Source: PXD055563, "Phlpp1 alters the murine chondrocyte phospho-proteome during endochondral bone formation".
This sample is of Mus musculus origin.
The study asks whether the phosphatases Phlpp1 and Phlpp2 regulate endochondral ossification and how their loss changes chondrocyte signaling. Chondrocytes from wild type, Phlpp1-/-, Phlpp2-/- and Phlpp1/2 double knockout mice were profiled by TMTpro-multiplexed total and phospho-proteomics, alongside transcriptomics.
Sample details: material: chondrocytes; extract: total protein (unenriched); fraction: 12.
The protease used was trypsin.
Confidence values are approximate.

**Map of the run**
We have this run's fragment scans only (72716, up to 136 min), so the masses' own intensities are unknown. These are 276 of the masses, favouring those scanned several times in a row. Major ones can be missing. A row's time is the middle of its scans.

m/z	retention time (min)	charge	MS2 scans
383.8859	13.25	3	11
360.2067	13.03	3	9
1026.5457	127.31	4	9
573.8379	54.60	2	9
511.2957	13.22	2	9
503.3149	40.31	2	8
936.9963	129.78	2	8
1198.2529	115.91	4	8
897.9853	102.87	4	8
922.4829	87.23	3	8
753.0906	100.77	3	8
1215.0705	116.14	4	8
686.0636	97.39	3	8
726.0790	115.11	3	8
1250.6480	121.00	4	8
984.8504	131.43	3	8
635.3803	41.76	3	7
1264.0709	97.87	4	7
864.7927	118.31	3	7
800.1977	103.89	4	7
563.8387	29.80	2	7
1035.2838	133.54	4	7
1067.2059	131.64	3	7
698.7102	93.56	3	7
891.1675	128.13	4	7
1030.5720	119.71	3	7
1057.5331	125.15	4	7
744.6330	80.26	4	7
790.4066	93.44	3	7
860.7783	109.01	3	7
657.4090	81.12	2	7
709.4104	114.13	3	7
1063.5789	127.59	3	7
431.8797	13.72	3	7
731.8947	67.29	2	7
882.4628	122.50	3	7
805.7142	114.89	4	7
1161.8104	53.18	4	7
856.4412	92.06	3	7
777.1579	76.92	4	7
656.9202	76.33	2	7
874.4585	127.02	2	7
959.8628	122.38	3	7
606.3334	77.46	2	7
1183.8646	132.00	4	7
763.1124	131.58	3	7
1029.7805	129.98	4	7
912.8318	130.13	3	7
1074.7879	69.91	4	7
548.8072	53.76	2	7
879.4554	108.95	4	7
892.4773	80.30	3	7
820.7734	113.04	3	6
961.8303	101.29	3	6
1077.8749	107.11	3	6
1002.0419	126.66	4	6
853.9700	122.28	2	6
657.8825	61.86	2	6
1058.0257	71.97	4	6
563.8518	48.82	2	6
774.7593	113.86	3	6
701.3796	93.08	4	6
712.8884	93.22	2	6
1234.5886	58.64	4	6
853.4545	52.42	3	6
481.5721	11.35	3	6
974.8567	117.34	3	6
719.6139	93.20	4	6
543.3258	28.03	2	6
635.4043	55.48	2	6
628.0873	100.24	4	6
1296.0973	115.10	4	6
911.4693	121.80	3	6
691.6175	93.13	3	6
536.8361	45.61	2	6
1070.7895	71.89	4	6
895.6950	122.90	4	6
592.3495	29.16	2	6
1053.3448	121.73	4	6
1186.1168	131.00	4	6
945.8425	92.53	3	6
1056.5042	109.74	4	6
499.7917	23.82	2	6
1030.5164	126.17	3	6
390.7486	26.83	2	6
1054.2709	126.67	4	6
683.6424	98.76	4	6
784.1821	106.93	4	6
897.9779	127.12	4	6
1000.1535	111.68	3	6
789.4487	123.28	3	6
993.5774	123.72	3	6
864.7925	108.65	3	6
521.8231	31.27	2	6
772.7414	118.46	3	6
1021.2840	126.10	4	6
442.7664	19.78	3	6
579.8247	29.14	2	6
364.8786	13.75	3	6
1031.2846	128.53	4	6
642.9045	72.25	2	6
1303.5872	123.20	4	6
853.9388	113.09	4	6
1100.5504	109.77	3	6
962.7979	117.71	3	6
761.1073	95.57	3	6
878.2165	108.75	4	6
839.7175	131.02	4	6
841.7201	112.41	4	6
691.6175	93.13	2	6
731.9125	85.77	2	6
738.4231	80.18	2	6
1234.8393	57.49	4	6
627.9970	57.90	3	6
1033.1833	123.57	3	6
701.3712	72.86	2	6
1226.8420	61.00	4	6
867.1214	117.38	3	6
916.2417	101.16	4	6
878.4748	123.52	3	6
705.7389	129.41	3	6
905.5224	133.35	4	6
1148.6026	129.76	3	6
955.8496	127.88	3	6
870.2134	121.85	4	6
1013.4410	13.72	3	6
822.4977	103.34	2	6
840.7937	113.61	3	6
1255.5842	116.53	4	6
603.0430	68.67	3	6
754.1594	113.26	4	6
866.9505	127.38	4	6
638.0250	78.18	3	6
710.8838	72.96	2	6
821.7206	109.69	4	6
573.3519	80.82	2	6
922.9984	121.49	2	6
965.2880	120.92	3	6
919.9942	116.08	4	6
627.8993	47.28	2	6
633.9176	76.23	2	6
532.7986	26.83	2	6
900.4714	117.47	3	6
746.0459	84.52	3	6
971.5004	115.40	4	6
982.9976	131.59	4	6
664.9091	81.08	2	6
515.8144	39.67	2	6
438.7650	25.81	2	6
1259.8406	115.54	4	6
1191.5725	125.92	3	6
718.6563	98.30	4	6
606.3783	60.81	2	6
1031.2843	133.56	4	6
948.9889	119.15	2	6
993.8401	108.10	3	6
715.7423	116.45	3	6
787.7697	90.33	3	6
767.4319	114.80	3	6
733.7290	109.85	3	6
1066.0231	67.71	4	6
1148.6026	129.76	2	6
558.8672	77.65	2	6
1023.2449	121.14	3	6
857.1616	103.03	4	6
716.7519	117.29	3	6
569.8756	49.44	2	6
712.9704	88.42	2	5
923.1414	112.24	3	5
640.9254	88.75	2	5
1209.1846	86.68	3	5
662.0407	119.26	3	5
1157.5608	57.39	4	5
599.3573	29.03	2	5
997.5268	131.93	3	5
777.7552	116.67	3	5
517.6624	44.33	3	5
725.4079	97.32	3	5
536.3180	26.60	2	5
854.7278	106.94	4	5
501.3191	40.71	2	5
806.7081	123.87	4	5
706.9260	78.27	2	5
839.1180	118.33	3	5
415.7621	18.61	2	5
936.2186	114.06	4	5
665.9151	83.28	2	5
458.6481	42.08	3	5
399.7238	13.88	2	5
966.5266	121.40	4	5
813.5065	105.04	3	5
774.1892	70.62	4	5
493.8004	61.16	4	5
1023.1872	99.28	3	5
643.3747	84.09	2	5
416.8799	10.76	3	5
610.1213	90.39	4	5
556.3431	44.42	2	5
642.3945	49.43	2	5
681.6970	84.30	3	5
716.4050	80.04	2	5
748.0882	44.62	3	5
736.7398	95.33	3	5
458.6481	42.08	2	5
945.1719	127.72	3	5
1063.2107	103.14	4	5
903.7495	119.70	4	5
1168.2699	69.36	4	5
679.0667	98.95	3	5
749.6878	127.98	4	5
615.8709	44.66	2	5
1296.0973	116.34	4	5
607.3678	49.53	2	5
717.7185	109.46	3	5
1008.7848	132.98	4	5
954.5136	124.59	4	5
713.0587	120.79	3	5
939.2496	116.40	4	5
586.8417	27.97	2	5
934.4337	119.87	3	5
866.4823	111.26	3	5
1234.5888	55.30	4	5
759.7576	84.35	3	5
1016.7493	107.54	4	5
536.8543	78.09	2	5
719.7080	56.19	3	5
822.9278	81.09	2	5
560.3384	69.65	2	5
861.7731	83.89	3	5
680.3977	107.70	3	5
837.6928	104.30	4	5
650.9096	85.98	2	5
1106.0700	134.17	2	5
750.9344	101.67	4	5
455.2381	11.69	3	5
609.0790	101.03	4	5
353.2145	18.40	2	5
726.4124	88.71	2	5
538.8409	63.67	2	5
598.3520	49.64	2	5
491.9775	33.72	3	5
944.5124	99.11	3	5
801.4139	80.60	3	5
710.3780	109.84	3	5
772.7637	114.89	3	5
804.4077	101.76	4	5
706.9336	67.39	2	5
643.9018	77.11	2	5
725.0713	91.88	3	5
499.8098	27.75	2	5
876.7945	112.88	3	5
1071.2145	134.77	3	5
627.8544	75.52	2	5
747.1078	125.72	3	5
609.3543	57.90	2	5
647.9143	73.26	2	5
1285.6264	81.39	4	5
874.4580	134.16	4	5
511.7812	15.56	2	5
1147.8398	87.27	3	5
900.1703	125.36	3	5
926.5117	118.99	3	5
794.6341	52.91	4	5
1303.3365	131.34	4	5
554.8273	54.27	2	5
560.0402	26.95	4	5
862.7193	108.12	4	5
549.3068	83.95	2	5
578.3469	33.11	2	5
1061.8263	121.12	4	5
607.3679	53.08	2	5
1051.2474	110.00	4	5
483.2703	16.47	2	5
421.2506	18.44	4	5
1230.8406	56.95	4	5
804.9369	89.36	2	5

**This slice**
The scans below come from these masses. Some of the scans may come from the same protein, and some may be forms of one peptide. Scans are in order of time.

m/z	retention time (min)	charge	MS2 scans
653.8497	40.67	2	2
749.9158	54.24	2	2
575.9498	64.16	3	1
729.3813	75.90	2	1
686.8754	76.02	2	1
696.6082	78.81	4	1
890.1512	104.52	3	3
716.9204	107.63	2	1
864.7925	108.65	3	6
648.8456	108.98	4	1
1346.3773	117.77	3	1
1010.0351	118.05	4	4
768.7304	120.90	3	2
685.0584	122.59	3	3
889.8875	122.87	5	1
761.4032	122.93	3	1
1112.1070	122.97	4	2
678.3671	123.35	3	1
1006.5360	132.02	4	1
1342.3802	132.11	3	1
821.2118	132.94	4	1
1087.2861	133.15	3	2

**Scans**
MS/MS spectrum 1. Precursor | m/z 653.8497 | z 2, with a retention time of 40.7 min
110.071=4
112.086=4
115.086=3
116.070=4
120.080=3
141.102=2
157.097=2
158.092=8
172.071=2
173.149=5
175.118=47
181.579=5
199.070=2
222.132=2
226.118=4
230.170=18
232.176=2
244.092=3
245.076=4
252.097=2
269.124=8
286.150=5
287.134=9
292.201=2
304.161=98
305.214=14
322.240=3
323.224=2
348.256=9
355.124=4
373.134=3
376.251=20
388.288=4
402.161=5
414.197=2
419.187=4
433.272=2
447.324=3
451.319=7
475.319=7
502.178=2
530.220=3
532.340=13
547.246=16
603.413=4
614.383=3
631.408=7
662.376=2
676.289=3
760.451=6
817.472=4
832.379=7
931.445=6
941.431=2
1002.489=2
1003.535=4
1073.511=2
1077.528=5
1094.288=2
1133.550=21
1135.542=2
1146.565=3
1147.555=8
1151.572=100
Marked peaks: 175.118 (y_1 +R), 304.161 (y_2 +E), 419.187 (y_3 +D), 547.246 (y_5 +GA), 676.289 (y_6 +E), 832.379 (y_8 +GV), 931.445 (y_9 +V), 376.251 (b_1 +(tmtpro)-A), 475.319 (b_2 +V), 532.340 (b_3 +G), 631.408 (b_4 +V), 760.451 (b_5 +E), 817.472 (b_6 +G), 1003.535 (b_8 +AD), 158.092 (y_1-NH3), 286.150 (y_2-H2O), 287.134 (y_2-NH3), 402.161 (y_3-NH3), 530.220 (y_5-NH3), 348.256 (a_1), 447.324 (a_2), 603.413 (a_4), 157.097 (int(VG)), 244.092 (int(GAD)), 245.076 (int(DE)), 373.134 (int(EGAD)), 112.086 (imm. R-NH3), 305.214 (whole tag)
Proposed peptides:
1) (tmtpro)-AVGVEGADER (0.99)
Protein: Collagen alpha-3(VI) chain (Col6a3, E9PWQ3)

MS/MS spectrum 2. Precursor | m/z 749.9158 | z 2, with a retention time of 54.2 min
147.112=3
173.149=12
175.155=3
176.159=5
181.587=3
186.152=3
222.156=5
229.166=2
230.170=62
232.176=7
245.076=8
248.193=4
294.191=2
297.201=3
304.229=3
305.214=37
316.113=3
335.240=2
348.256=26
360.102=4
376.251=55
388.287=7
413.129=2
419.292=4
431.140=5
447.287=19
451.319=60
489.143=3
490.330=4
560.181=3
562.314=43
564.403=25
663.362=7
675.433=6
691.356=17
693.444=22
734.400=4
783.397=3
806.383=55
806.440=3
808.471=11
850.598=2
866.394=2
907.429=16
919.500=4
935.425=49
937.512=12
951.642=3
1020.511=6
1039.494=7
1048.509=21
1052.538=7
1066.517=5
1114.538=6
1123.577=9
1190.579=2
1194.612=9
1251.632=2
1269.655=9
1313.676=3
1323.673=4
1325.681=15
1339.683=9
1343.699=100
Marked peaks: 451.319 (y_1 +K(tmtpro)), 564.403 (y_2 +L), 693.444 (y_3 +E), 808.471 (y_4 +D), 937.512 (y_5 +E), 1052.538 (y_6 +D), 1123.577 (y_7 +A), 376.251 (b_1 +(tmtpro)-A), 447.287 (b_2 +A), 562.314 (b_3 +D), 691.356 (b_4 +E), 806.383 (b_5 +D), 935.425 (b_6 +E), 1048.509 (b_7 +L), 675.433 (y_3-H2O), 919.500 (y_5-H2O), 348.256 (a_1), 419.292 (a_2), 663.362 (a_4), 907.429 (a_6), 1020.511 (a_7), 245.076 (int(DE)), 316.113 (int(ADE)), 360.102 (int(DED)), 431.140 (int(ADED)), 489.143 (int(DEDE)), 305.214 (whole tag)
Proposed peptides:
1) (tmtpro)-AADEDELK(tmtpro) (0.99)
Protein: Collagen alpha-3(VI) chain (Col6a3, E9PWQ3)

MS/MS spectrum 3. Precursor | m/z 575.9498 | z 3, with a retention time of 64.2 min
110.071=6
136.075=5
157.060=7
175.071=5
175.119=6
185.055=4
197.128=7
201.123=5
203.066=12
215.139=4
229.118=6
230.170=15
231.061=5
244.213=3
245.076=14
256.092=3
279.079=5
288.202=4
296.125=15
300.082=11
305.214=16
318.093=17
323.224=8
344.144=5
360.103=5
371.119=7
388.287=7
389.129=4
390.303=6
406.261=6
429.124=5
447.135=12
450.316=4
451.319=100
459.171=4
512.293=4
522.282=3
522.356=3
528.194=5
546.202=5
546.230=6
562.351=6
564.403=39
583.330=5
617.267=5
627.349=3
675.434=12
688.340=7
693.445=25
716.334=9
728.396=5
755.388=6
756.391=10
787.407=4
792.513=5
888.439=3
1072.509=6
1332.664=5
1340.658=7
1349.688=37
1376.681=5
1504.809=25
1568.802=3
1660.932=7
Marked peaks: 451.319 (y_1 +K(tmtpro)), 564.403 (y_2 +L), 693.445 (y_3 +E), 792.513 (y_4 +V), 203.066 (b_2 +SD), 318.093 (b_3 +D), 447.135 (b_4 +E), 546.202 (b_5 +V), 675.434 (y_3-H2O), 185.055 (b_2-H2O), 300.082 (b_3-H2O), 429.124 (b_4-H2O), 528.194 (b_5-H2O), 175.071 (a_2), 201.123 (int(EV-CO)), 229.118 (int(EV)), 231.061 (int(DD)), 245.076 (int(DE)), 344.144 (int(DEV)), 360.103 (int(DDE)), 389.129 (int(DDSA)), 459.171 (int(DDEV)), 305.214 (whole tag)
Proposed peptides:
1) SDDEVDDSAVELK(tmtpro) (0.99)
Protein: Collagen alpha-3(VI) chain (Col6a3, E9PWQ3)

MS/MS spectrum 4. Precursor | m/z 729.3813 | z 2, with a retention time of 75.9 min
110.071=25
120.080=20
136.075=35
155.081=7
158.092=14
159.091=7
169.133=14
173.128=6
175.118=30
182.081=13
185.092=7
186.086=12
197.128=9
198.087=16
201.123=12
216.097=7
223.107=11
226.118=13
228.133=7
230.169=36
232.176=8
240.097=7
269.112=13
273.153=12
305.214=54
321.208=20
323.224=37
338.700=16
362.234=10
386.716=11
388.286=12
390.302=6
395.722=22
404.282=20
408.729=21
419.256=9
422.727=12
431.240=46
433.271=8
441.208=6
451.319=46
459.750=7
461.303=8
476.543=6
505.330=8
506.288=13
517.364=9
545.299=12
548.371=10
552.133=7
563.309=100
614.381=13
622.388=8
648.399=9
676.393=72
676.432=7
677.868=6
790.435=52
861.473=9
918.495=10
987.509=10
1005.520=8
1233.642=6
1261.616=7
Marked peaks: 182.081 (y_1 +Y), 269.112 (y_2 +S), 362.234 (b_1 +(tmtpro)-G), 419.256 (b_2 +G), 506.288 (b_3 +S), 563.309 (b_4 +G), 676.393 (b_5 +L), 790.435 (b_6 +N), 861.473 (b_7 +A), 918.495 (b_8 +G), 1005.520 (b_9 +S), 545.299 (b_4-H2O), 987.509 (b_9-H2O), 648.399 (a_5), 198.087 (int(AGS-H2O)), 216.097 (int(AGS)), 136.075 (imm. Y), 305.214 (whole tag)
Proposed peptides:
1) (tmtpro)-GGSGLNAGSALSY (0.99)
Protein: Collagen alpha-3(VI) chain (Col6a3, E9PWQ3)

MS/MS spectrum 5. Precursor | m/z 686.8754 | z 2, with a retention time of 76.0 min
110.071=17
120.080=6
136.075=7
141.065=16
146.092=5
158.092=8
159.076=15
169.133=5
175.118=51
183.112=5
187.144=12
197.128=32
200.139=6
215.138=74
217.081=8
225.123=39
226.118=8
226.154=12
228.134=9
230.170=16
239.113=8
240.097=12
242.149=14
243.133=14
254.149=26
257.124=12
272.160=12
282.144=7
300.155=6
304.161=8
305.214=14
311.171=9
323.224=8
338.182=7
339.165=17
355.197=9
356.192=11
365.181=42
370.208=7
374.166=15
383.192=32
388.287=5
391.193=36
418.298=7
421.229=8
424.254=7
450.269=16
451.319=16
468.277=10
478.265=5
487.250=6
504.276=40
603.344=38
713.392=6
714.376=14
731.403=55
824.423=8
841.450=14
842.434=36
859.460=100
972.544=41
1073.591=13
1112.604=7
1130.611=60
Marked peaks: 175.118 (y_1 +R), 304.161 (y_2 +E), 391.193 (y_3 +S), 504.276 (y_4 +I), 603.344 (y_5 +V), 731.403 (y_6 +Q), 859.460 (y_7 +Q), 972.544 (y_8 +I), 1073.591 (y_9 +T), 1130.611 (y_10 +G), 243.133 (b_2 +EL), 300.155 (b_3 +G), 158.092 (y_1-NH3), 374.166 (y_3-NH3), 487.250 (y_4-NH3), 713.392 (y_6-H2O), 714.376 (y_6-NH3), 841.450 (y_7-H2O), 842.434 (y_7-NH3), 421.229 (y_7-H2O 2+), 478.265 (y_8-NH3 2+), 1112.604 (y_10-H2O), 225.123 (b_2-H2O), 282.144 (b_3-H2O), 383.192 (b_4-H2O), 215.138 (a_2), 272.160 (a_3), 141.065 (int(GT-H2O)), 159.076 (int(GT)), 200.139 (int(QV-CO)), 217.081 (int(SE)), 228.134 (int(QV)), 242.149 (int(IQ)), 257.124 (int(QQ)), 356.192 (int(QQV)), 370.208 (int(IQQ))
Proposed peptides:
1) ELGTIQQVISER (0.99)
Protein: Collagen alpha-3(VI) chain (Col6a3, E9PWQ3)

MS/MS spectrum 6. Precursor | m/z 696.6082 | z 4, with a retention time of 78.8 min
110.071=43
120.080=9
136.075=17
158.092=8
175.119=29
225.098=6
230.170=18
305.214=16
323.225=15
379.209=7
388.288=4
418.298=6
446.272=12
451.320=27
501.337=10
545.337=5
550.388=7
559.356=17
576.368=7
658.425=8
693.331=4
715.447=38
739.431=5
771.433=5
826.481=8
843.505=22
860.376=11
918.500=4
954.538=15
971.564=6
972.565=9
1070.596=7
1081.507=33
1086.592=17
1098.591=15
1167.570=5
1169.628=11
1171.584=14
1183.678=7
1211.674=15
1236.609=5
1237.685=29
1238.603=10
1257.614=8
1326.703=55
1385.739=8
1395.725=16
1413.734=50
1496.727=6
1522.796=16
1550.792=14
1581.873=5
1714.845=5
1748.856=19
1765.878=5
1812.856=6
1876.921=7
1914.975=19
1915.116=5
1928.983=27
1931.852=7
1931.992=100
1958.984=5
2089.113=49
Marked peaks: 175.119 (y_1 +R), 446.272 (y_4 +SAI), 559.356 (y_5 +I), 658.425 (y_6 +V), 715.447 (y_7 +G), 843.505 (y_8 +Q), 971.564 (y_9 +Q), 1086.592 (y_10 +D), 1098.591 (b_6), 1211.674 (b_7 +L), 1326.703 (b_8 +N(deam)), 1413.734 (b_9 +S), 1550.792 (b_10 +H), 1812.856 (b_12 +M(ox)D), 158.092 (y_1-NH3), 826.481 (y_8-NH3), 954.538 (y_9-NH3), 1169.628 (y_11-CH4SO), 545.337 (b_2-NH3), 771.433 (b_4-NH3), 918.500 (b_5-NH3), 1395.725 (b_9-H2O), 1748.856 (b_12-CH4SO), 1876.921 (b_13-CH4SO), 1070.596 (a_6), 1183.678 (a_7), 1385.739 (a_9), 1522.796 (a_10), 225.098 (int(SH)), 110.071 (imm. H), 120.080 (imm. F), 136.075 (imm. Y), 305.214 (whole tag)
Proposed peptides:
1) (tmtpro)-TRPEFYLN(deam)SHM(ox)DQQGVISAIR (0.90)
2) (tmtpro)-TRPEFYLN(deam)SH(ox)MDQQGVISAIR (0.05)
These differ only in where the modification sits.
Protein: Collagen alpha-3(VI) chain (Col6a3, E9PWQ3)

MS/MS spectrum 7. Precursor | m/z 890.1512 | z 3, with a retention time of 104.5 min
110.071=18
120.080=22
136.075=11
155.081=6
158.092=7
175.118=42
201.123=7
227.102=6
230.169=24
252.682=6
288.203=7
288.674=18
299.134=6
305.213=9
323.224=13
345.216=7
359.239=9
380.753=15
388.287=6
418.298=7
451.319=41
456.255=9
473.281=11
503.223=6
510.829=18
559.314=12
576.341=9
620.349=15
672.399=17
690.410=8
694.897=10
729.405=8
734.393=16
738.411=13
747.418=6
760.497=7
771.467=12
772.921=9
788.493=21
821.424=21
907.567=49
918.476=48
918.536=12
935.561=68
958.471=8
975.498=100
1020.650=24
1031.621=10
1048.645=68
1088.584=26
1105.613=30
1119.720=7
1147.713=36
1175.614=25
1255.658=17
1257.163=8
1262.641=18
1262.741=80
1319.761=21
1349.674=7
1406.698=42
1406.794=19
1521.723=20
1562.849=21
Marked peaks: 175.118 (y_1 +R), 288.203 (y_2 +I), 359.239 (y_3 +A), 473.281 (y_4 +N), 620.349 (y_5 +F), 734.393 (y_6 +N), 821.424 (y_7 +S), 918.476 (y_8 +P), 975.498 (y_9 +G), 1088.584 (y_10 +L), 1175.614 (y_11 +S), 1262.641 (y_12 +S), 1349.674 (y_13 +S), 1406.698 (y_14 +G), 1521.723 (y_15 +D), 576.341 (b_2 +(tmtpro)-RD), 288.674 (b_2 2+), 345.216 (b_3 2+ +I), 788.493 (b_4 +V), 935.561 (b_5 +F), 1048.645 (b_6 +L), 1147.713 (b_7 +V), 1262.741 (b_8 +D), 1319.761 (b_9 +G), 1406.794 (b_10 +S), 747.418 (b_11 2+ +S), 158.092 (y_1-NH3), 456.255 (y_4-NH3), 958.471 (y_9-NH3), 559.314 (b_2-NH3), 672.399 (b_3-NH3), 771.467 (b_4-NH3), 918.536 (b_5-NH3), 1031.621 (b_6-NH3), 694.897 (b_10-H2O 2+), 738.411 (b_11-H2O 2+), 1562.849 (b_12-H2O), 760.497 (a_4), 907.567 (a_5), 1020.650 (a_6), 1119.720 (a_7), 155.081 (int(GP)), 201.123 (int(SL)), 299.134 (int(PSN)), 120.080 (imm. F), 305.213 (whole tag)
Proposed peptides:
1) (tmtpro)-RDIVFLVDGSSSLGPSNFNAIR (0.99)
Protein: Collagen alpha-3(VI) chain (Col6a3, E9PWQ3)

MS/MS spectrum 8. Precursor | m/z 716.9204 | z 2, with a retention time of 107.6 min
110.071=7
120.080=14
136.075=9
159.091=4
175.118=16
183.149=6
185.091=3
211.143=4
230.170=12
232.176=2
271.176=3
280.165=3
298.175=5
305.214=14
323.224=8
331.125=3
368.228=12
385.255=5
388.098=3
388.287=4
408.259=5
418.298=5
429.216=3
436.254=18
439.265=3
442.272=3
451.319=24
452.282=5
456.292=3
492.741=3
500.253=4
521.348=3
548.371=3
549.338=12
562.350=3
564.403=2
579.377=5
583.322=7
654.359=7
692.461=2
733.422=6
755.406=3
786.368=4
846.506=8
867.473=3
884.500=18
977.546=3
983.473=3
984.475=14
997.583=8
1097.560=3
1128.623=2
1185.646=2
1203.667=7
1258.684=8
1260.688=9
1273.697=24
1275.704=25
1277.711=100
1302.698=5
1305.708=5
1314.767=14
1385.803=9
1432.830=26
Marked peaks: 175.118 (y_1 +R), 385.255 (y_3 +PL), 456.292 (y_4 +A), 884.500 (y_8), 997.583 (y_9 +L), 436.254 (b_1 +(tmtpro)-M), 549.338 (b_2 +L), 733.422 (b_4 +PS), 846.506 (b_5 +L), 977.546 (b_6 +M), 271.176 (y_2-NH3), 368.228 (y_3-NH3), 439.265 (y_4-NH3), 867.473 (y_8-NH3), 408.259 (a_1), 521.348 (a_2), 1432.830 (precursor), 280.165 (int(LPS-H2O)), 298.175 (int(LPS)), 429.216 (int(PSLM)), 500.253 (int(PSLMA)), 305.214 (whole tag)
Proposed peptides:
1) (tmtpro)-MLPSLMAPLR (0.99)
Protein: Collagen alpha-3(VI) chain (Col6a3, E9PWQ3)

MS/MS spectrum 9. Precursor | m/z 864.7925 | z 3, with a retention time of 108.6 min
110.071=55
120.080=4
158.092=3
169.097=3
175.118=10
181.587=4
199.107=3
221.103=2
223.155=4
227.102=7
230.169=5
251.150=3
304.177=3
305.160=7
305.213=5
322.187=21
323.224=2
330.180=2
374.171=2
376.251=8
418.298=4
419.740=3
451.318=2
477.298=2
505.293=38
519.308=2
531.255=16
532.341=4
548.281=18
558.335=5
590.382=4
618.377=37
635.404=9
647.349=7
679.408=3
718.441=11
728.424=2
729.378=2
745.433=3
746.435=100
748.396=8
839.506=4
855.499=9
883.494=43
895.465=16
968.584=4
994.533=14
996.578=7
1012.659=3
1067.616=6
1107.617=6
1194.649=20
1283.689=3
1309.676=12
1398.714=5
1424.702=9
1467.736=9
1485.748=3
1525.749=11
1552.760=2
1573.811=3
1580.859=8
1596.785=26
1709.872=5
Marked peaks: 175.118 (y_1 +R), 322.187 (y_2 +F), 548.281 (y_4 +PE), 647.349 (y_5 +V), 748.396 (y_6 +T), 895.465 (y_7 +F), 994.533 (y_8 +V), 1107.617 (y_9 +L), 1194.649 (y_10 +S), 1309.676 (y_11 +D), 1424.702 (y_12 +D), 1525.749 (y_13 +T), 1596.785 (y_14 +A), 1709.872 (y_15 +I), 376.251 (b_1 +(tmtpro)-A), 505.293 (b_2 +E), 618.377 (b_3 +L), 746.435 (b_4 +Q), 883.494 (b_5 +H), 996.578 (b_6 +I), 1067.616 (b_7 +A), 1283.689 (b_9 +TD), 1398.714 (b_10 +D), 1485.748 (b_11 +S), 158.092 (y_1-NH3), 304.177 (y_2-H2O), 305.160 (y_2-NH3), 531.255 (y_4-NH3), 728.424 (b_4-H2O), 1467.736 (b_11-H2O), 477.298 (a_2), 590.382 (a_3), 718.441 (a_4), 855.499 (a_5), 968.584 (a_6), 199.107 (int(PE-CO)), 223.155 (int(HI-CO)), 227.102 (int(PE)), 251.150 (int(HI)), 374.171 (int(PEF)), 110.071 (imm. H), 120.080 (imm. F), 305.213 (whole tag)
Proposed peptides:
1) (tmtpro)-AELQHIATDDSLVFTVPEFR (0.99)
Protein: Collagen alpha-3(VI) chain (Col6a3, E9PWQ3)

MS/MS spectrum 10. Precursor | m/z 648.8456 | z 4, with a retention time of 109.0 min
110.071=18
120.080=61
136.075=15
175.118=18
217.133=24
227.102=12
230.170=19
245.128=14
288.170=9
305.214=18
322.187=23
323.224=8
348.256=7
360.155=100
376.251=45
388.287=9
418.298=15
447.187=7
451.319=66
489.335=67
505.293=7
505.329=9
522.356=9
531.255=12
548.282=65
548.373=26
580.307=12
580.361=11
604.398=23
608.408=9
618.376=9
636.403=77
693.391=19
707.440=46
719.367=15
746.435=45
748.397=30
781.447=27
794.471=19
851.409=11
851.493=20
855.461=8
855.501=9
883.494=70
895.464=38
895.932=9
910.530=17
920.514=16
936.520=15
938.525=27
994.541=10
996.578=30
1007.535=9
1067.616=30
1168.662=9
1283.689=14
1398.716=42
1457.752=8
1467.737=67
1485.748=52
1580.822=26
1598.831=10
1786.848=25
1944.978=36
The same neutral mass as scan 9, at another charge and at about the same time. The peaks in common include that scan's b_10, b_11, y_1, y_2, y_4, y_6, y_7 and y_8.
Marked peaks: 175.118 (y_1 +R), 322.187 (y_2 +F), 548.282 (y_4 +PE), 748.397 (y_6 +TV), 895.464 (y_7 +F), 994.541 (y_8 +V), 376.251 (b_1 +(tmtpro)-A), 505.293 (b_2 +E), 618.376 (b_3 +L), 746.435 (b_4 +Q), 883.494 (b_5 +H), 996.578 (b_6 +I), 1067.616 (b_7 +A), 1168.662 (b_8 +T), 1283.689 (b_9 +D), 1398.716 (b_10 +D), 1485.748 (b_11 +S), 1598.831 (b_12 +L), 531.255 (y_4-NH3), 1467.737 (b_11-H2O), 1580.822 (b_12-H2O), 348.256 (a_1), 855.501 (a_5), 1457.752 (a_11), 227.102 (int(PE)), 110.071 (imm. H), 120.080 (imm. F), 305.214 (whole tag)
Proposed peptides:
1) (tmtpro)-AELQHIATDDSLVFTVPEFR (0.99)
Protein: Collagen alpha-3(VI) chain (Col6a3, E9PWQ3)

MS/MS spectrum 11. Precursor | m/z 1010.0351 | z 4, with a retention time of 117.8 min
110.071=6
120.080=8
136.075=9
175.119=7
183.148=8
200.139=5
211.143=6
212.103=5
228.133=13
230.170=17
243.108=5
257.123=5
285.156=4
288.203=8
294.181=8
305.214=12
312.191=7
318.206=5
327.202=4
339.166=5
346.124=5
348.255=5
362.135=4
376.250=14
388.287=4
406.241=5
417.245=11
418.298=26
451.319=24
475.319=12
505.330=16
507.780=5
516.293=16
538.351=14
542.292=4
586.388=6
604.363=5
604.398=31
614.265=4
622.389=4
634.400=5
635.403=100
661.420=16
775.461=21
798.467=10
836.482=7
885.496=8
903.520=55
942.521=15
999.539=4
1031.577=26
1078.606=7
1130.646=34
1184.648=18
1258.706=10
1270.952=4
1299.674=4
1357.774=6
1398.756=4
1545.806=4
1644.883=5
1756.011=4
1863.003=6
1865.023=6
Marked peaks: 451.319 (y_1 +K(tmtpro)), 538.351 (y_2 +S), 635.403 (y_3 +P), 318.206 (y_3 2+), 798.467 (y_4 +Y), 885.496 (y_5 +S), 999.539 (y_6 +N), 418.298 (b_1 +(tmtpro)-L), 505.330 (b_2 +S), 604.398 (b_3 +V), 661.420 (b_4 +G), 775.461 (b_5 +N), 903.520 (b_6 +Q), 1031.577 (b_7 +Q), 1130.646 (b_8 +V), 1258.706 (b_9 +Q), 1357.774 (b_10 +V), 586.388 (b_3-H2O), 183.148 (int(PI-CO)), 200.139 (int(QV-CO)), 211.143 (int(PI)), 228.133 (int(QV)), 243.108 (int(NQ)), 257.123 (int(QQ)), 285.156 (int(QVG)), 294.181 (int(PIT-H2O)), 312.191 (int(PIT)), 327.202 (int(VQV)), 346.124 (int(SEE)), 120.080 (imm. F), 136.075 (imm. Y), 305.214 (whole tag)
Proposed peptides:
1) (tmtpro)-LSVGNQQVQVGVVQYSEEPITMFSLNSYPSK(tmtpro) (0.99)
Protein: Collagen alpha-3(VI) chain (Col6a3, E9PWQ3)

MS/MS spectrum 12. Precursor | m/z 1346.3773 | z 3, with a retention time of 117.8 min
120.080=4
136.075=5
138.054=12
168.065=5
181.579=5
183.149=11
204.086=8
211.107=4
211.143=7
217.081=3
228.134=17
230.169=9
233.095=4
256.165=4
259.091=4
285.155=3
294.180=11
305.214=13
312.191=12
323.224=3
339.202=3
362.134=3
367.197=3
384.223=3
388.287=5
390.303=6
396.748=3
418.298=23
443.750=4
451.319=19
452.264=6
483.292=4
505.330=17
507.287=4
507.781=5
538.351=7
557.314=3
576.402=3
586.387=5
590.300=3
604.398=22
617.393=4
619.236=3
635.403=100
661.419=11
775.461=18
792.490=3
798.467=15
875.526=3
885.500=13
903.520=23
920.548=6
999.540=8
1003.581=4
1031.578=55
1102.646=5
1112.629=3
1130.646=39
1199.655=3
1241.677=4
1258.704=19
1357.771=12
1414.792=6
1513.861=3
The same neutral mass as scan 11, at another charge and at about the same time. The peaks in common include scan 11's b_9, b_10, y_1, y_2, y_3, y_4, y_5 and y_6.
Marked peaks: 451.319 (y_1 +K(tmtpro)), 538.351 (y_2 +S), 635.403 (y_3 +P), 798.467 (y_4 +Y), 885.500 (y_5 +S), 999.540 (y_6 +N), 1112.629 (y_7 +L), 1199.655 (y_8 +S), 418.298 (b_1 +(tmtpro)-L), 505.330 (b_2 +S), 604.398 (b_3 +V), 661.419 (b_4 +G), 775.461 (b_5 +N), 903.520 (b_6 +Q), 1031.578 (b_7 +Q), 1130.646 (b_8 +V), 1258.704 (b_9 +Q), 1357.771 (b_10 +V), 1414.792 (b_11 +G), 1513.861 (b_12 +V), 617.393 (y_3-H2O), 586.387 (b_3-H2O), 1241.677 (b_9-NH3), 390.303 (a_1), 576.402 (a_3), 875.526 (a_6), 1003.581 (a_7), 1102.646 (a_8), 183.149 (int(PI-CO)), 211.143 (int(PI)), 217.081 (int(SE)), 228.134 (int(QV)), 233.095 (int(TM)), 256.165 (int(VGV)), 259.091 (int(EE)), 285.155 (int(QVG)), 294.180 (int(PIT-H2O)), 312.191 (int(PIT)), 384.223 (int(VQVG)), 590.300 (int(PITMF)), 120.080 (imm. F), 136.075 (imm. Y), 305.214 (whole tag)
Proposed peptides:
1) (tmtpro)-LSVGNQQVQVGVVQYSEEPITMFSLNSYPSK(tmtpro) (0.99)
Protein: Collagen alpha-3(VI) chain (Col6a3, E9PWQ3)

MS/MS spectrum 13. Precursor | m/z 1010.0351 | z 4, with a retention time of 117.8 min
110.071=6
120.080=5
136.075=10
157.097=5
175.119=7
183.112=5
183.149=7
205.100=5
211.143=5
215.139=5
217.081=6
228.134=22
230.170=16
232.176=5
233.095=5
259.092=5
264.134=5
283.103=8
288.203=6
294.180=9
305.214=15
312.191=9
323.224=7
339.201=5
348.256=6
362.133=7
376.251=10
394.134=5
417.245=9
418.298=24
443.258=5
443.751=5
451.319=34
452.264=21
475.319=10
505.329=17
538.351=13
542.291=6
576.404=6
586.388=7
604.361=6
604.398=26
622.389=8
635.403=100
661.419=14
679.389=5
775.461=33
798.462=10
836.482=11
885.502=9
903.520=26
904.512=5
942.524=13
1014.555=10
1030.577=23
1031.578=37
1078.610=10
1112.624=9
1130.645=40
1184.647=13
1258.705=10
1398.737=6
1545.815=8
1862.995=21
Same precursor as scan 11 and at about the same time. The peaks in common include that scan's b_7, b_8, b_9, y_1, y_2, y_3, y_4 and y_5.
Marked peaks: 451.319 (y_1 +K(tmtpro)), 538.351 (y_2 +S), 635.403 (y_3 +P), 798.462 (y_4 +Y), 885.502 (y_5 +S), 443.258 (y_5 2+), 1112.624 (y_7 +LN), 418.298 (b_1 +(tmtpro)-L), 505.329 (b_2 +S), 604.398 (b_3 +V), 661.419 (b_4 +G), 775.461 (b_5 +N), 903.520 (b_6 +Q), 1031.578 (b_7 +Q), 1130.645 (b_8 +V), 1258.705 (b_9 +Q), 586.388 (b_3-H2O), 1014.555 (b_7-NH3), 576.404 (a_3), 157.097 (int(VG)), 183.149 (int(PI-CO)), 205.100 (int(TM-CO)), 211.143 (int(PI)), 215.139 (int(IT)), 217.081 (int(SE)), 228.134 (int(QV)), 233.095 (int(TM)), 259.092 (int(EE)), 294.180 (int(PIT-H2O)), 312.191 (int(PIT)), 120.080 (imm. F), 136.075 (imm. Y), 305.214 (whole tag)
Proposed peptides:
1) (tmtpro)-LSVGNQQVQVGVVQYSEEPITMFSLNSYPSK(tmtpro) (0.99)
Protein: Collagen alpha-3(VI) chain (Col6a3, E9PWQ3)

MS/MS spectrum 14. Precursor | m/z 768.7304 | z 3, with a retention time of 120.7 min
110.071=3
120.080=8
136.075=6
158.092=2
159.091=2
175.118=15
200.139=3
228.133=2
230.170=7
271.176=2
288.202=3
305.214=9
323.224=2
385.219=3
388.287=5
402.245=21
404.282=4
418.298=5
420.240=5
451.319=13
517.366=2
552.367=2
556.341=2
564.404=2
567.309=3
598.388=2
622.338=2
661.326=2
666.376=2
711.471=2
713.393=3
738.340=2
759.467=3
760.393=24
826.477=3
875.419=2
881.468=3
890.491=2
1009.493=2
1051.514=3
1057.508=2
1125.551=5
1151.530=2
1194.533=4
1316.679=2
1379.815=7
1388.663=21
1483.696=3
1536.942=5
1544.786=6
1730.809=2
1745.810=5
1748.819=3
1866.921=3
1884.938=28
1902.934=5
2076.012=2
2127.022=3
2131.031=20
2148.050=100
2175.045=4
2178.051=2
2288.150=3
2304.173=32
Marked peaks: nothing assigned
Proposed peptides: no reliable match

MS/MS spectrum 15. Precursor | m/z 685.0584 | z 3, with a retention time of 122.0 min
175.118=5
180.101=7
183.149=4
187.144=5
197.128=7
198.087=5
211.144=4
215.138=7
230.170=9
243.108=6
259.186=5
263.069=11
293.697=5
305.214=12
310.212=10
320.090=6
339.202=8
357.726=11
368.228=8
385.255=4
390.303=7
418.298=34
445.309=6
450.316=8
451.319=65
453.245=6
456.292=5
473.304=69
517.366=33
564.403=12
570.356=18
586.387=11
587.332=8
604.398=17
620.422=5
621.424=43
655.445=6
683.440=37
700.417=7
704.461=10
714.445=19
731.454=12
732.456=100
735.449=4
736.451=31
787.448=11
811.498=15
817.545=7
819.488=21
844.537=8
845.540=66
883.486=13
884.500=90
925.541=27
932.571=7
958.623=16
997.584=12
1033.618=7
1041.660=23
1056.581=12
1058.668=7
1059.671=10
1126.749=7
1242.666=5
Against scan 8, this peptide measures about 620.33 Da heavier. Recurring here: that scan's y_1, y_3, y_4, y_8 and y_9. Moved by the same mass: scan 8's b_1 to 1056.581 (b_7 here).
Marked peaks: 175.118 (y_1 +R), 385.255 (y_3 +PL), 456.292 (y_4 +A), 587.332 (y_5 +M), 700.417 (y_6 +L), 787.448 (y_7 +S), 884.500 (y_8 +P), 997.584 (y_9 +L), 1242.666 (y_11 +NM), 473.304 (b_2 +(tmtpro)-PA), 570.356 (b_3 +P), 683.440 (b_4 +L), 811.498 (b_5 +Q), 925.541 (b_6 +N), 1056.581 (b_7 +M), 368.228 (y_3-NH3), 445.309 (a_2), 655.445 (a_4), 339.202 (int(PLQ)), 453.245 (int(PLQN)), 305.214 (whole tag)
Proposed peptides:
1) (tmtpro)-PAPLQNMLPSLMAPLR (0.99)
Protein: Collagen alpha-3(VI) chain (Col6a3, E9PWQ3)

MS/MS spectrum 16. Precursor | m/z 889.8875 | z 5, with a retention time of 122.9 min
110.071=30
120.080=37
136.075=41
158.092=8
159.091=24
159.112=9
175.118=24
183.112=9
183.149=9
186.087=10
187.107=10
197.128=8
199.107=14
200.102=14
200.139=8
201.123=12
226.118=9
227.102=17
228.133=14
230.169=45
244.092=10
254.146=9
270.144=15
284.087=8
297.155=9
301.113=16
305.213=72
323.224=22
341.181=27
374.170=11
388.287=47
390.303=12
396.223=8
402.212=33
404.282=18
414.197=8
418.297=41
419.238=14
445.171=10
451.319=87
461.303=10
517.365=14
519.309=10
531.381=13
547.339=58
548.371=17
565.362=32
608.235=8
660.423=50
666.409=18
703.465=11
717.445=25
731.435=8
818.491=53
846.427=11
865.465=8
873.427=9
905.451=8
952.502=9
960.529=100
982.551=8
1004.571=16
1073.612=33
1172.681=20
Marked peaks: 451.319 (y_1 +K(tmtpro)), 565.362 (y_2 +N), 666.409 (y_3 +T), 418.297 (b_1 +(tmtpro)-L), 547.339 (b_2 +E), 660.423 (b_3 +I), 717.445 (b_4 +G), 960.529 (b_6 +QD), 1073.612 (b_7 +L), 1172.681 (b_8 +V), 390.303 (a_1), 158.092 (int(GQ-CO)), 159.112 (int(VS-CO)), 183.112 (int(TV-H2O)), 186.087 (int(GQ)), 187.107 (int(VS)), 199.107 (int(PE-CO)), 200.102 (int(AQ)), 200.139 (int(VQ-CO)), 201.123 (int(TV)), 227.102 (int(PE)), 228.133 (int(VQ)), 244.092 (int(QD)), 301.113 (int(GQD)), 374.170 (int(PEF)), 414.197 (int(IGQD)), 120.080 (imm. F), 136.075 (imm. Y), 305.213 (whole tag)
Proposed peptides:
1) (tmtpro)-LEIGQDLVQVSVAQYADTVK(tmtpro)PEFYLNSYTNK(tmtpro) (0.90)
Protein: Collagen alpha-3(VI) chain (Col6a3, E9PWQ3)

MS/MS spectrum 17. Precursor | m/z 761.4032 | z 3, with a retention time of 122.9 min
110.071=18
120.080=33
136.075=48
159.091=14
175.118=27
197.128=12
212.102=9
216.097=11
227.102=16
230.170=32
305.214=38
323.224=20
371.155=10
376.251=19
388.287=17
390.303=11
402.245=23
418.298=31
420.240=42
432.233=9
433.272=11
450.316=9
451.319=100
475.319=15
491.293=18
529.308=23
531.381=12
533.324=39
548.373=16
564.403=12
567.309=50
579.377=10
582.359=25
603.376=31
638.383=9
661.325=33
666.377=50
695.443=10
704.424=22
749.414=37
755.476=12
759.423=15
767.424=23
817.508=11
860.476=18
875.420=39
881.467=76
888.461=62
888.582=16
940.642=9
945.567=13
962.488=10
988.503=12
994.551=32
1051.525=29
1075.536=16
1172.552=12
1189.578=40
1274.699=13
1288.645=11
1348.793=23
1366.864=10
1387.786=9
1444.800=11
Marked peaks: 175.118 (y_1 +R), 402.245 (y_3 +NI), 661.325 (y_6 +GSD), 875.420 (y_8 +DV), 988.503 (y_9 +L), 1075.536 (y_10 +S), 1189.578 (y_11 +N), 1288.645 (y_12 +V), 420.240 (b_1 +(tmtpro)-D), 567.309 (b_2 +F), 666.377 (b_3 +V), 767.424 (b_4 +T), 881.467 (b_5 +N), 994.551 (b_6 +L), 1172.552 (y_11-NH3), 749.414 (b_4-H2O), 638.383 (a_3), 120.080 (imm. F), 305.214 (whole tag)
Proposed peptides:
1) (tmtpro)-DFVTNLVNSLDVGSDNIR (0.99)
Protein: Collagen alpha-3(VI) chain (Col6a3, E9PWQ3)

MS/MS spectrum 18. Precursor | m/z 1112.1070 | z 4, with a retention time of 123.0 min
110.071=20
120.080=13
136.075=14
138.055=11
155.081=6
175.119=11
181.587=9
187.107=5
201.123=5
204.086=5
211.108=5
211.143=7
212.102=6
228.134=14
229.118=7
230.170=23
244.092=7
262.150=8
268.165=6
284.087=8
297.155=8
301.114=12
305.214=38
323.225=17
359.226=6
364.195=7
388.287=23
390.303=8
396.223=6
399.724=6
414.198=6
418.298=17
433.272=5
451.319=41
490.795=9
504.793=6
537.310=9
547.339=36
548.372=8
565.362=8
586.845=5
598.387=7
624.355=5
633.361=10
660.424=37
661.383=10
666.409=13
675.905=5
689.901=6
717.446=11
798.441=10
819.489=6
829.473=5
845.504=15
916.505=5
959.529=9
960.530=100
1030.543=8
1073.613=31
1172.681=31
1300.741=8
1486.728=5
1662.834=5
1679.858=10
Same neutral mass as scan 16, at another charge and at about the same time. Shared peaks include that scan's b_3, b_4, b_6, b_7, b_8, y_1, y_2 and y_3.
Marked peaks: 451.319 (y_1 +K(tmtpro)), 565.362 (y_2 +N), 666.409 (y_3 +T), 829.473 (y_4 +Y), 916.505 (y_5 +S), 1030.543 (y_6 +N), 1679.858 (y_11), 418.298 (b_1 +(tmtpro)-L), 547.339 (b_2 +E), 660.424 (b_3 +I), 717.446 (b_4 +G), 845.504 (b_5 +Q), 960.530 (b_6 +D), 1073.613 (b_7 +L), 1172.681 (b_8 +V), 1300.741 (b_9 +Q), 1662.834 (y_11-NH3), 390.303 (a_1), 187.107 (int(VS)), 201.123 (int(TV)), 228.134 (int(VQ)), 229.118 (int(DL)), 244.092 (int(QD)), 301.114 (int(GQD)), 414.198 (int(IGQD)), 120.080 (imm. F), 136.075 (imm. Y), 305.214 (whole tag)
Proposed peptides:
1) (tmtpro)-LEIGQDLVQVSVAQYADTVK(tmtpro)PEFYLNSYTNK(tmtpro) (0.99)
Protein: Collagen alpha-3(VI) chain (Col6a3, E9PWQ3)

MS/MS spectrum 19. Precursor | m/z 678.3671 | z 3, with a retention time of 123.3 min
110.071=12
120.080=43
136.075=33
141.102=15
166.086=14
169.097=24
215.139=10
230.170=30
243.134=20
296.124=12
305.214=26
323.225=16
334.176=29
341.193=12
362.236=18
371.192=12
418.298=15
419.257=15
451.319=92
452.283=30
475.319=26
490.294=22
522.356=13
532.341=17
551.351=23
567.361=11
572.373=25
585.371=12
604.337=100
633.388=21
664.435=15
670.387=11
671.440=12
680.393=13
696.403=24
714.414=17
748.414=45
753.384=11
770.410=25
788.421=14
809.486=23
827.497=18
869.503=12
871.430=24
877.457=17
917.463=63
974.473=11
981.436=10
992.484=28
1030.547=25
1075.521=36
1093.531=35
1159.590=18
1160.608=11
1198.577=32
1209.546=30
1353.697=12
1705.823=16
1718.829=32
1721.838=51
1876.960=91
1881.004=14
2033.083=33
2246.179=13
Marked peaks: 166.086 (y_1 +F), 334.176 (y_3 +PA), 419.257 (b_1 +(tmtpro)-N), 490.294 (b_2 +A), 604.337 (b_3 +N), 788.421 (b_5 +PS), 917.463 (b_6 +E), 1030.547 (b_7 +L), 1159.590 (b_8 +E), 770.410 (b_5-H2O), 2033.083 (precursor), 371.192 (int(LEQ)), 120.080 (imm. F), 305.214 (whole tag)
Proposed peptides:
1) (tmtpro)-NANPSELEQIVLSPAF (0.99)
Protein: Collagen alpha-3(VI) chain (Col6a3, E9PWQ3)

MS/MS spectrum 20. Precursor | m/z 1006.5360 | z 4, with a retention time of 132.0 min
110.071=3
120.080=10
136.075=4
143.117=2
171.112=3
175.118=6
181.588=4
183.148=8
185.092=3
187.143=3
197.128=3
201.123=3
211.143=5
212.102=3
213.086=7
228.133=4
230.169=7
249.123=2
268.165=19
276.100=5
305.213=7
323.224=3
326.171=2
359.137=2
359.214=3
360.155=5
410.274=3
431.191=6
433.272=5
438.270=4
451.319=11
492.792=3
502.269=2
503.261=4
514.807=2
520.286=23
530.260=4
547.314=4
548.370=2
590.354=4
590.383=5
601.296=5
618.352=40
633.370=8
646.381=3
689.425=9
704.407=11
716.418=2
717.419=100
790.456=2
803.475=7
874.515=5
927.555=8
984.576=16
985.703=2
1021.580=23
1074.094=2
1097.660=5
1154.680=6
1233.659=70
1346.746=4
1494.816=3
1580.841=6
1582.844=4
Marked peaks: 175.118 (y_1 +R), 520.286 (y_4 +PTF), 633.370 (y_5 +I), 704.407 (y_6 +A), 803.475 (y_7 +V), 874.515 (y_8 +A), 1021.580 (y_9 +F), 1233.659 (y_11 +PD), 1346.746 (y_12 +I), 1580.841 (y_14 +SF), 433.272 (b_1 +(tmtpro)-Q), 547.314 (b_3 +GG), 618.352 (b_4 +A), 717.419 (b_5 +V), 927.555 (b_7 +PI), 984.576 (b_8 +G), 1097.660 (b_9 +I), 1154.680 (b_10 +G), 503.261 (y_4-NH3), 590.354 (a_4), 689.425 (a_5), 143.117 (int(AV-CO)), 171.112 (int(AV)), 183.148 (int(PI-CO)), 185.092 (int(PD-CO)), 197.128 (int(VP)), 201.123 (int(IS)), 211.143 (int(PI)), 213.086 (int(PD)), 228.133 (int(GAV)), 249.123 (int(TF)), 268.165 (int(AVP)), 276.100 (int(M(ox)Q)), 326.171 (int(IPD)), 360.155 (int(PDF)), 431.191 (int(PDFA)), 438.270 (int(PIGIG)), 530.260 (int(PDFAV)), 601.296 (int(PDFAVA)), 120.080 (imm. F), 305.213 (whole tag)
Proposed peptides:
1) (tmtpro)-QGGAVPIGIGIGNADISEM(ox)QTISFIPDFAVAIPTFR (0.99)
Protein: Collagen alpha-3(VI) chain (Col6a3, E9PWQ3)

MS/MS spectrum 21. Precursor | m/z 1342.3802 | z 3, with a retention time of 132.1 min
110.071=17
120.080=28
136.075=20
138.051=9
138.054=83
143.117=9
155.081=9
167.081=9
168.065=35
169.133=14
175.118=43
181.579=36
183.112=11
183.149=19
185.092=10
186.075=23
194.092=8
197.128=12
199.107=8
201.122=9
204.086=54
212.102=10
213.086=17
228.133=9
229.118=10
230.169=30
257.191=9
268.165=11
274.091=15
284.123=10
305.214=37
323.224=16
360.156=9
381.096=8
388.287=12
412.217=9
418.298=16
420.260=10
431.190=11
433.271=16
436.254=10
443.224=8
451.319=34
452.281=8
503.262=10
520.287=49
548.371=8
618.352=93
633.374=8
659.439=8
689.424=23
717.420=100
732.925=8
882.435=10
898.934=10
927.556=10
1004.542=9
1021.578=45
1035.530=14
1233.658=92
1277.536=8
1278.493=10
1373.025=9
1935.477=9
Marked peaks: 175.118 (y_1 +R), 520.287 (y_4 +PTF), 633.374 (y_5 +I), 1021.578 (y_9), 1233.658 (y_11 +PD), 1035.530 (y_18 2+), 433.271 (b_1 +(tmtpro)-Q), 618.352 (b_4 +GGA), 717.420 (b_5 +V), 927.556 (b_7 +PI), 503.262 (y_4-NH3), 689.424 (a_5), 228.133 (int(GAV)), 268.165 (int(AVP)), 360.156 (int(PDF)), 431.190 (int(PDFA)), 120.080 (imm. F), 305.214 (whole tag)
Proposed peptides:
1) (tmtpro)-QGGAVPIGIGIGNADISEM(ox)QTISFIPDFAVAIPTFR as its M+2 isotope (0.85)
Protein: Collagen alpha-3(VI) chain (Col6a3, E9PWQ3)

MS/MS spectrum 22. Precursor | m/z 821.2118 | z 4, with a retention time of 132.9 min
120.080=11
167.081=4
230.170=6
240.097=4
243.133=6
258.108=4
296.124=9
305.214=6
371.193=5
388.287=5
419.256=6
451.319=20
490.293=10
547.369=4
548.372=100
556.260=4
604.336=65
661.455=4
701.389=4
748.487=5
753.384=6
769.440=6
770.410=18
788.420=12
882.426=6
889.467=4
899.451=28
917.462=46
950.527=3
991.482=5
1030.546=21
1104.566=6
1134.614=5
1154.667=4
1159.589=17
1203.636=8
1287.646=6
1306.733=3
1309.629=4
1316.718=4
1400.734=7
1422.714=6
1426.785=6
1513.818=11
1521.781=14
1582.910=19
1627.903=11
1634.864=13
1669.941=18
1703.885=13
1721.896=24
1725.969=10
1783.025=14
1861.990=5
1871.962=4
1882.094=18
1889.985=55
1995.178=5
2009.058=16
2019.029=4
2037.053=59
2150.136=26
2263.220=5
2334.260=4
Marked peaks: nothing assigned
Proposed peptides: unassigned

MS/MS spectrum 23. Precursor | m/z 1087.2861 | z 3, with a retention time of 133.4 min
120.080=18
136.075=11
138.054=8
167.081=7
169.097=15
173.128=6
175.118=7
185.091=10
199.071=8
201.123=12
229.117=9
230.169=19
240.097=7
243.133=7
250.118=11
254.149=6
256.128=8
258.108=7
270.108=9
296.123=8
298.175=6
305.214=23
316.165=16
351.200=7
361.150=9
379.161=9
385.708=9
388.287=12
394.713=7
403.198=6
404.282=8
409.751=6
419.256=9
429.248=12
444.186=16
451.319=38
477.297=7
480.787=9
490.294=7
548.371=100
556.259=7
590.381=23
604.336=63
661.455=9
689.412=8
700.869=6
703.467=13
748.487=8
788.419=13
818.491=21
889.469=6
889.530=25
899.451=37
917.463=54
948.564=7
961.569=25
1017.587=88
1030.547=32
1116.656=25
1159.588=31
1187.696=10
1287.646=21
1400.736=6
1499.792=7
Compared with scan 19, the neutral mass is about 1226.76 Da heavier. Recurring here: that scan's b_1, b_2, b_3, b_5, b_6, b_7 and b_8.
Marked peaks: 451.319 (y_1 +K(tmtpro)), 548.371 (y_2 +P), 661.455 (y_3 +L), 748.487 (y_4 +S), 948.564 (y_6 +AE), 419.256 (b_1 +(tmtpro)-N), 490.294 (b_2 +A), 604.336 (b_3 +N), 788.419 (b_5 +PS), 917.463 (b_6 +E), 1030.547 (b_7 +L), 1159.588 (b_8 +E), 1287.646 (b_9 +Q), 1400.736 (b_10 +I), 1499.792 (b_11 +V), 899.451 (b_6-H2O), 889.469 (a_6), 167.081 (int(PS-H2O)), 169.097 (int(PA)), 173.128 (int(LS-CO)), 185.091 (int(PS)), 201.123 (int(LS)), 240.097 (int(EQ-H2O)), 243.133 (int(EL)), 256.128 (int(SPA)), 258.108 (int(EQ)), 298.175 (int(LSP)), 316.165 (int(PAF)), 403.198 (int(SPAF)), 429.248 (int(PAFI)), 556.259 (int(PSELE)), 120.080 (imm. F), 305.214 (whole tag)
Proposed peptides:
1) (tmtpro)-NANPSELEQIVLSPAFILAAESLPK(tmtpro) (0.99)
Protein: Collagen alpha-3(VI) chain (Col6a3, E9PWQ3)

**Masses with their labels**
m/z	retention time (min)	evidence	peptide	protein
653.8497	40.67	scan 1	(tmtpro)-AVGVEGADER	Col6a3
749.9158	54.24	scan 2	(tmtpro)-AADEDELK(tmtpro)	Col6a3
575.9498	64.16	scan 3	SDDEVDDSAVELK(tmtpro)	Col6a3
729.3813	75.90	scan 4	(tmtpro)-GGSGLNAGSALSY	Col6a3
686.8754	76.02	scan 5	ELGTIQQVISER	Col6a3
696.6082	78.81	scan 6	(tmtpro)-TRPEFYLN(deam)SHM(ox)DQQGVISAIR (site uncertain)	Col6a3
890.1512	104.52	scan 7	(tmtpro)-RDIVFLVDGSSSLGPSNFNAIR	Col6a3
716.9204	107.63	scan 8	(tmtpro)-MLPSLMAPLR	Col6a3
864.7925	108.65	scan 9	(tmtpro)-AELQHIATDDSLVFTVPEFR	Col6a3
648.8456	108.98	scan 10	(tmtpro)-AELQHIATDDSLVFTVPEFR	Col6a3
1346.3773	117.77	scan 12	(tmtpro)-LSVGNQQVQVGVVQYSEEPITMFSLNSYPSK(tmtpro)	Col6a3
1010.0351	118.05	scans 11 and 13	(tmtpro)-LSVGNQQVQVGVVQYSEEPITMFSLNSYPSK(tmtpro)	Col6a3
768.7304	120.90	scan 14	not assigned	-
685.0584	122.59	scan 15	(tmtpro)-PAPLQNMLPSLMAPLR	Col6a3
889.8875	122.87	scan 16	(tmtpro)-LEIGQDLVQVSVAQYADTVK(tmtpro)PEFYLNSYTNK(tmtpro)	Col6a3
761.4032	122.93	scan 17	(tmtpro)-DFVTNLVNSLDVGSDNIR	Col6a3
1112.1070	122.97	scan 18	(tmtpro)-LEIGQDLVQVSVAQYADTVK(tmtpro)PEFYLNSYTNK(tmtpro)	Col6a3
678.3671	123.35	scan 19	(tmtpro)-NANPSELEQIVLSPAF	Col6a3
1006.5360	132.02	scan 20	(tmtpro)-QGGAVPIGIGIGNADISEM(ox)QTISFIPDFAVAIPTFR	Col6a3
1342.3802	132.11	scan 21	(tmtpro)-QGGAVPIGIGIGNADISEM(ox)QTISFIPDFAVAIPTFR as its M+2 isotope	Col6a3
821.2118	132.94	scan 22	not assigned	-
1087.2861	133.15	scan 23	(tmtpro)-NANPSELEQIVLSPAFILAAESLPK(tmtpro)	Col6a3

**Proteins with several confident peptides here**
- Scans 1, 2, 3, 4, 5, 6, 7, 8, 9, 10, 11, 12, 13, 15, 16, 17, 18, 19, 20, 21 and 23: 16 peptides of Collagen alpha-3(VI) chain (Col6a3, E9PWQ3). These scans cover residues 173-182, 271-301, 386-405, 443-464, 474-504, 585-592, 609-624, 659-676, 712-724, 976-1000, 1073-1093, 1154-1201 and 1345-1357 of its 3284 residues.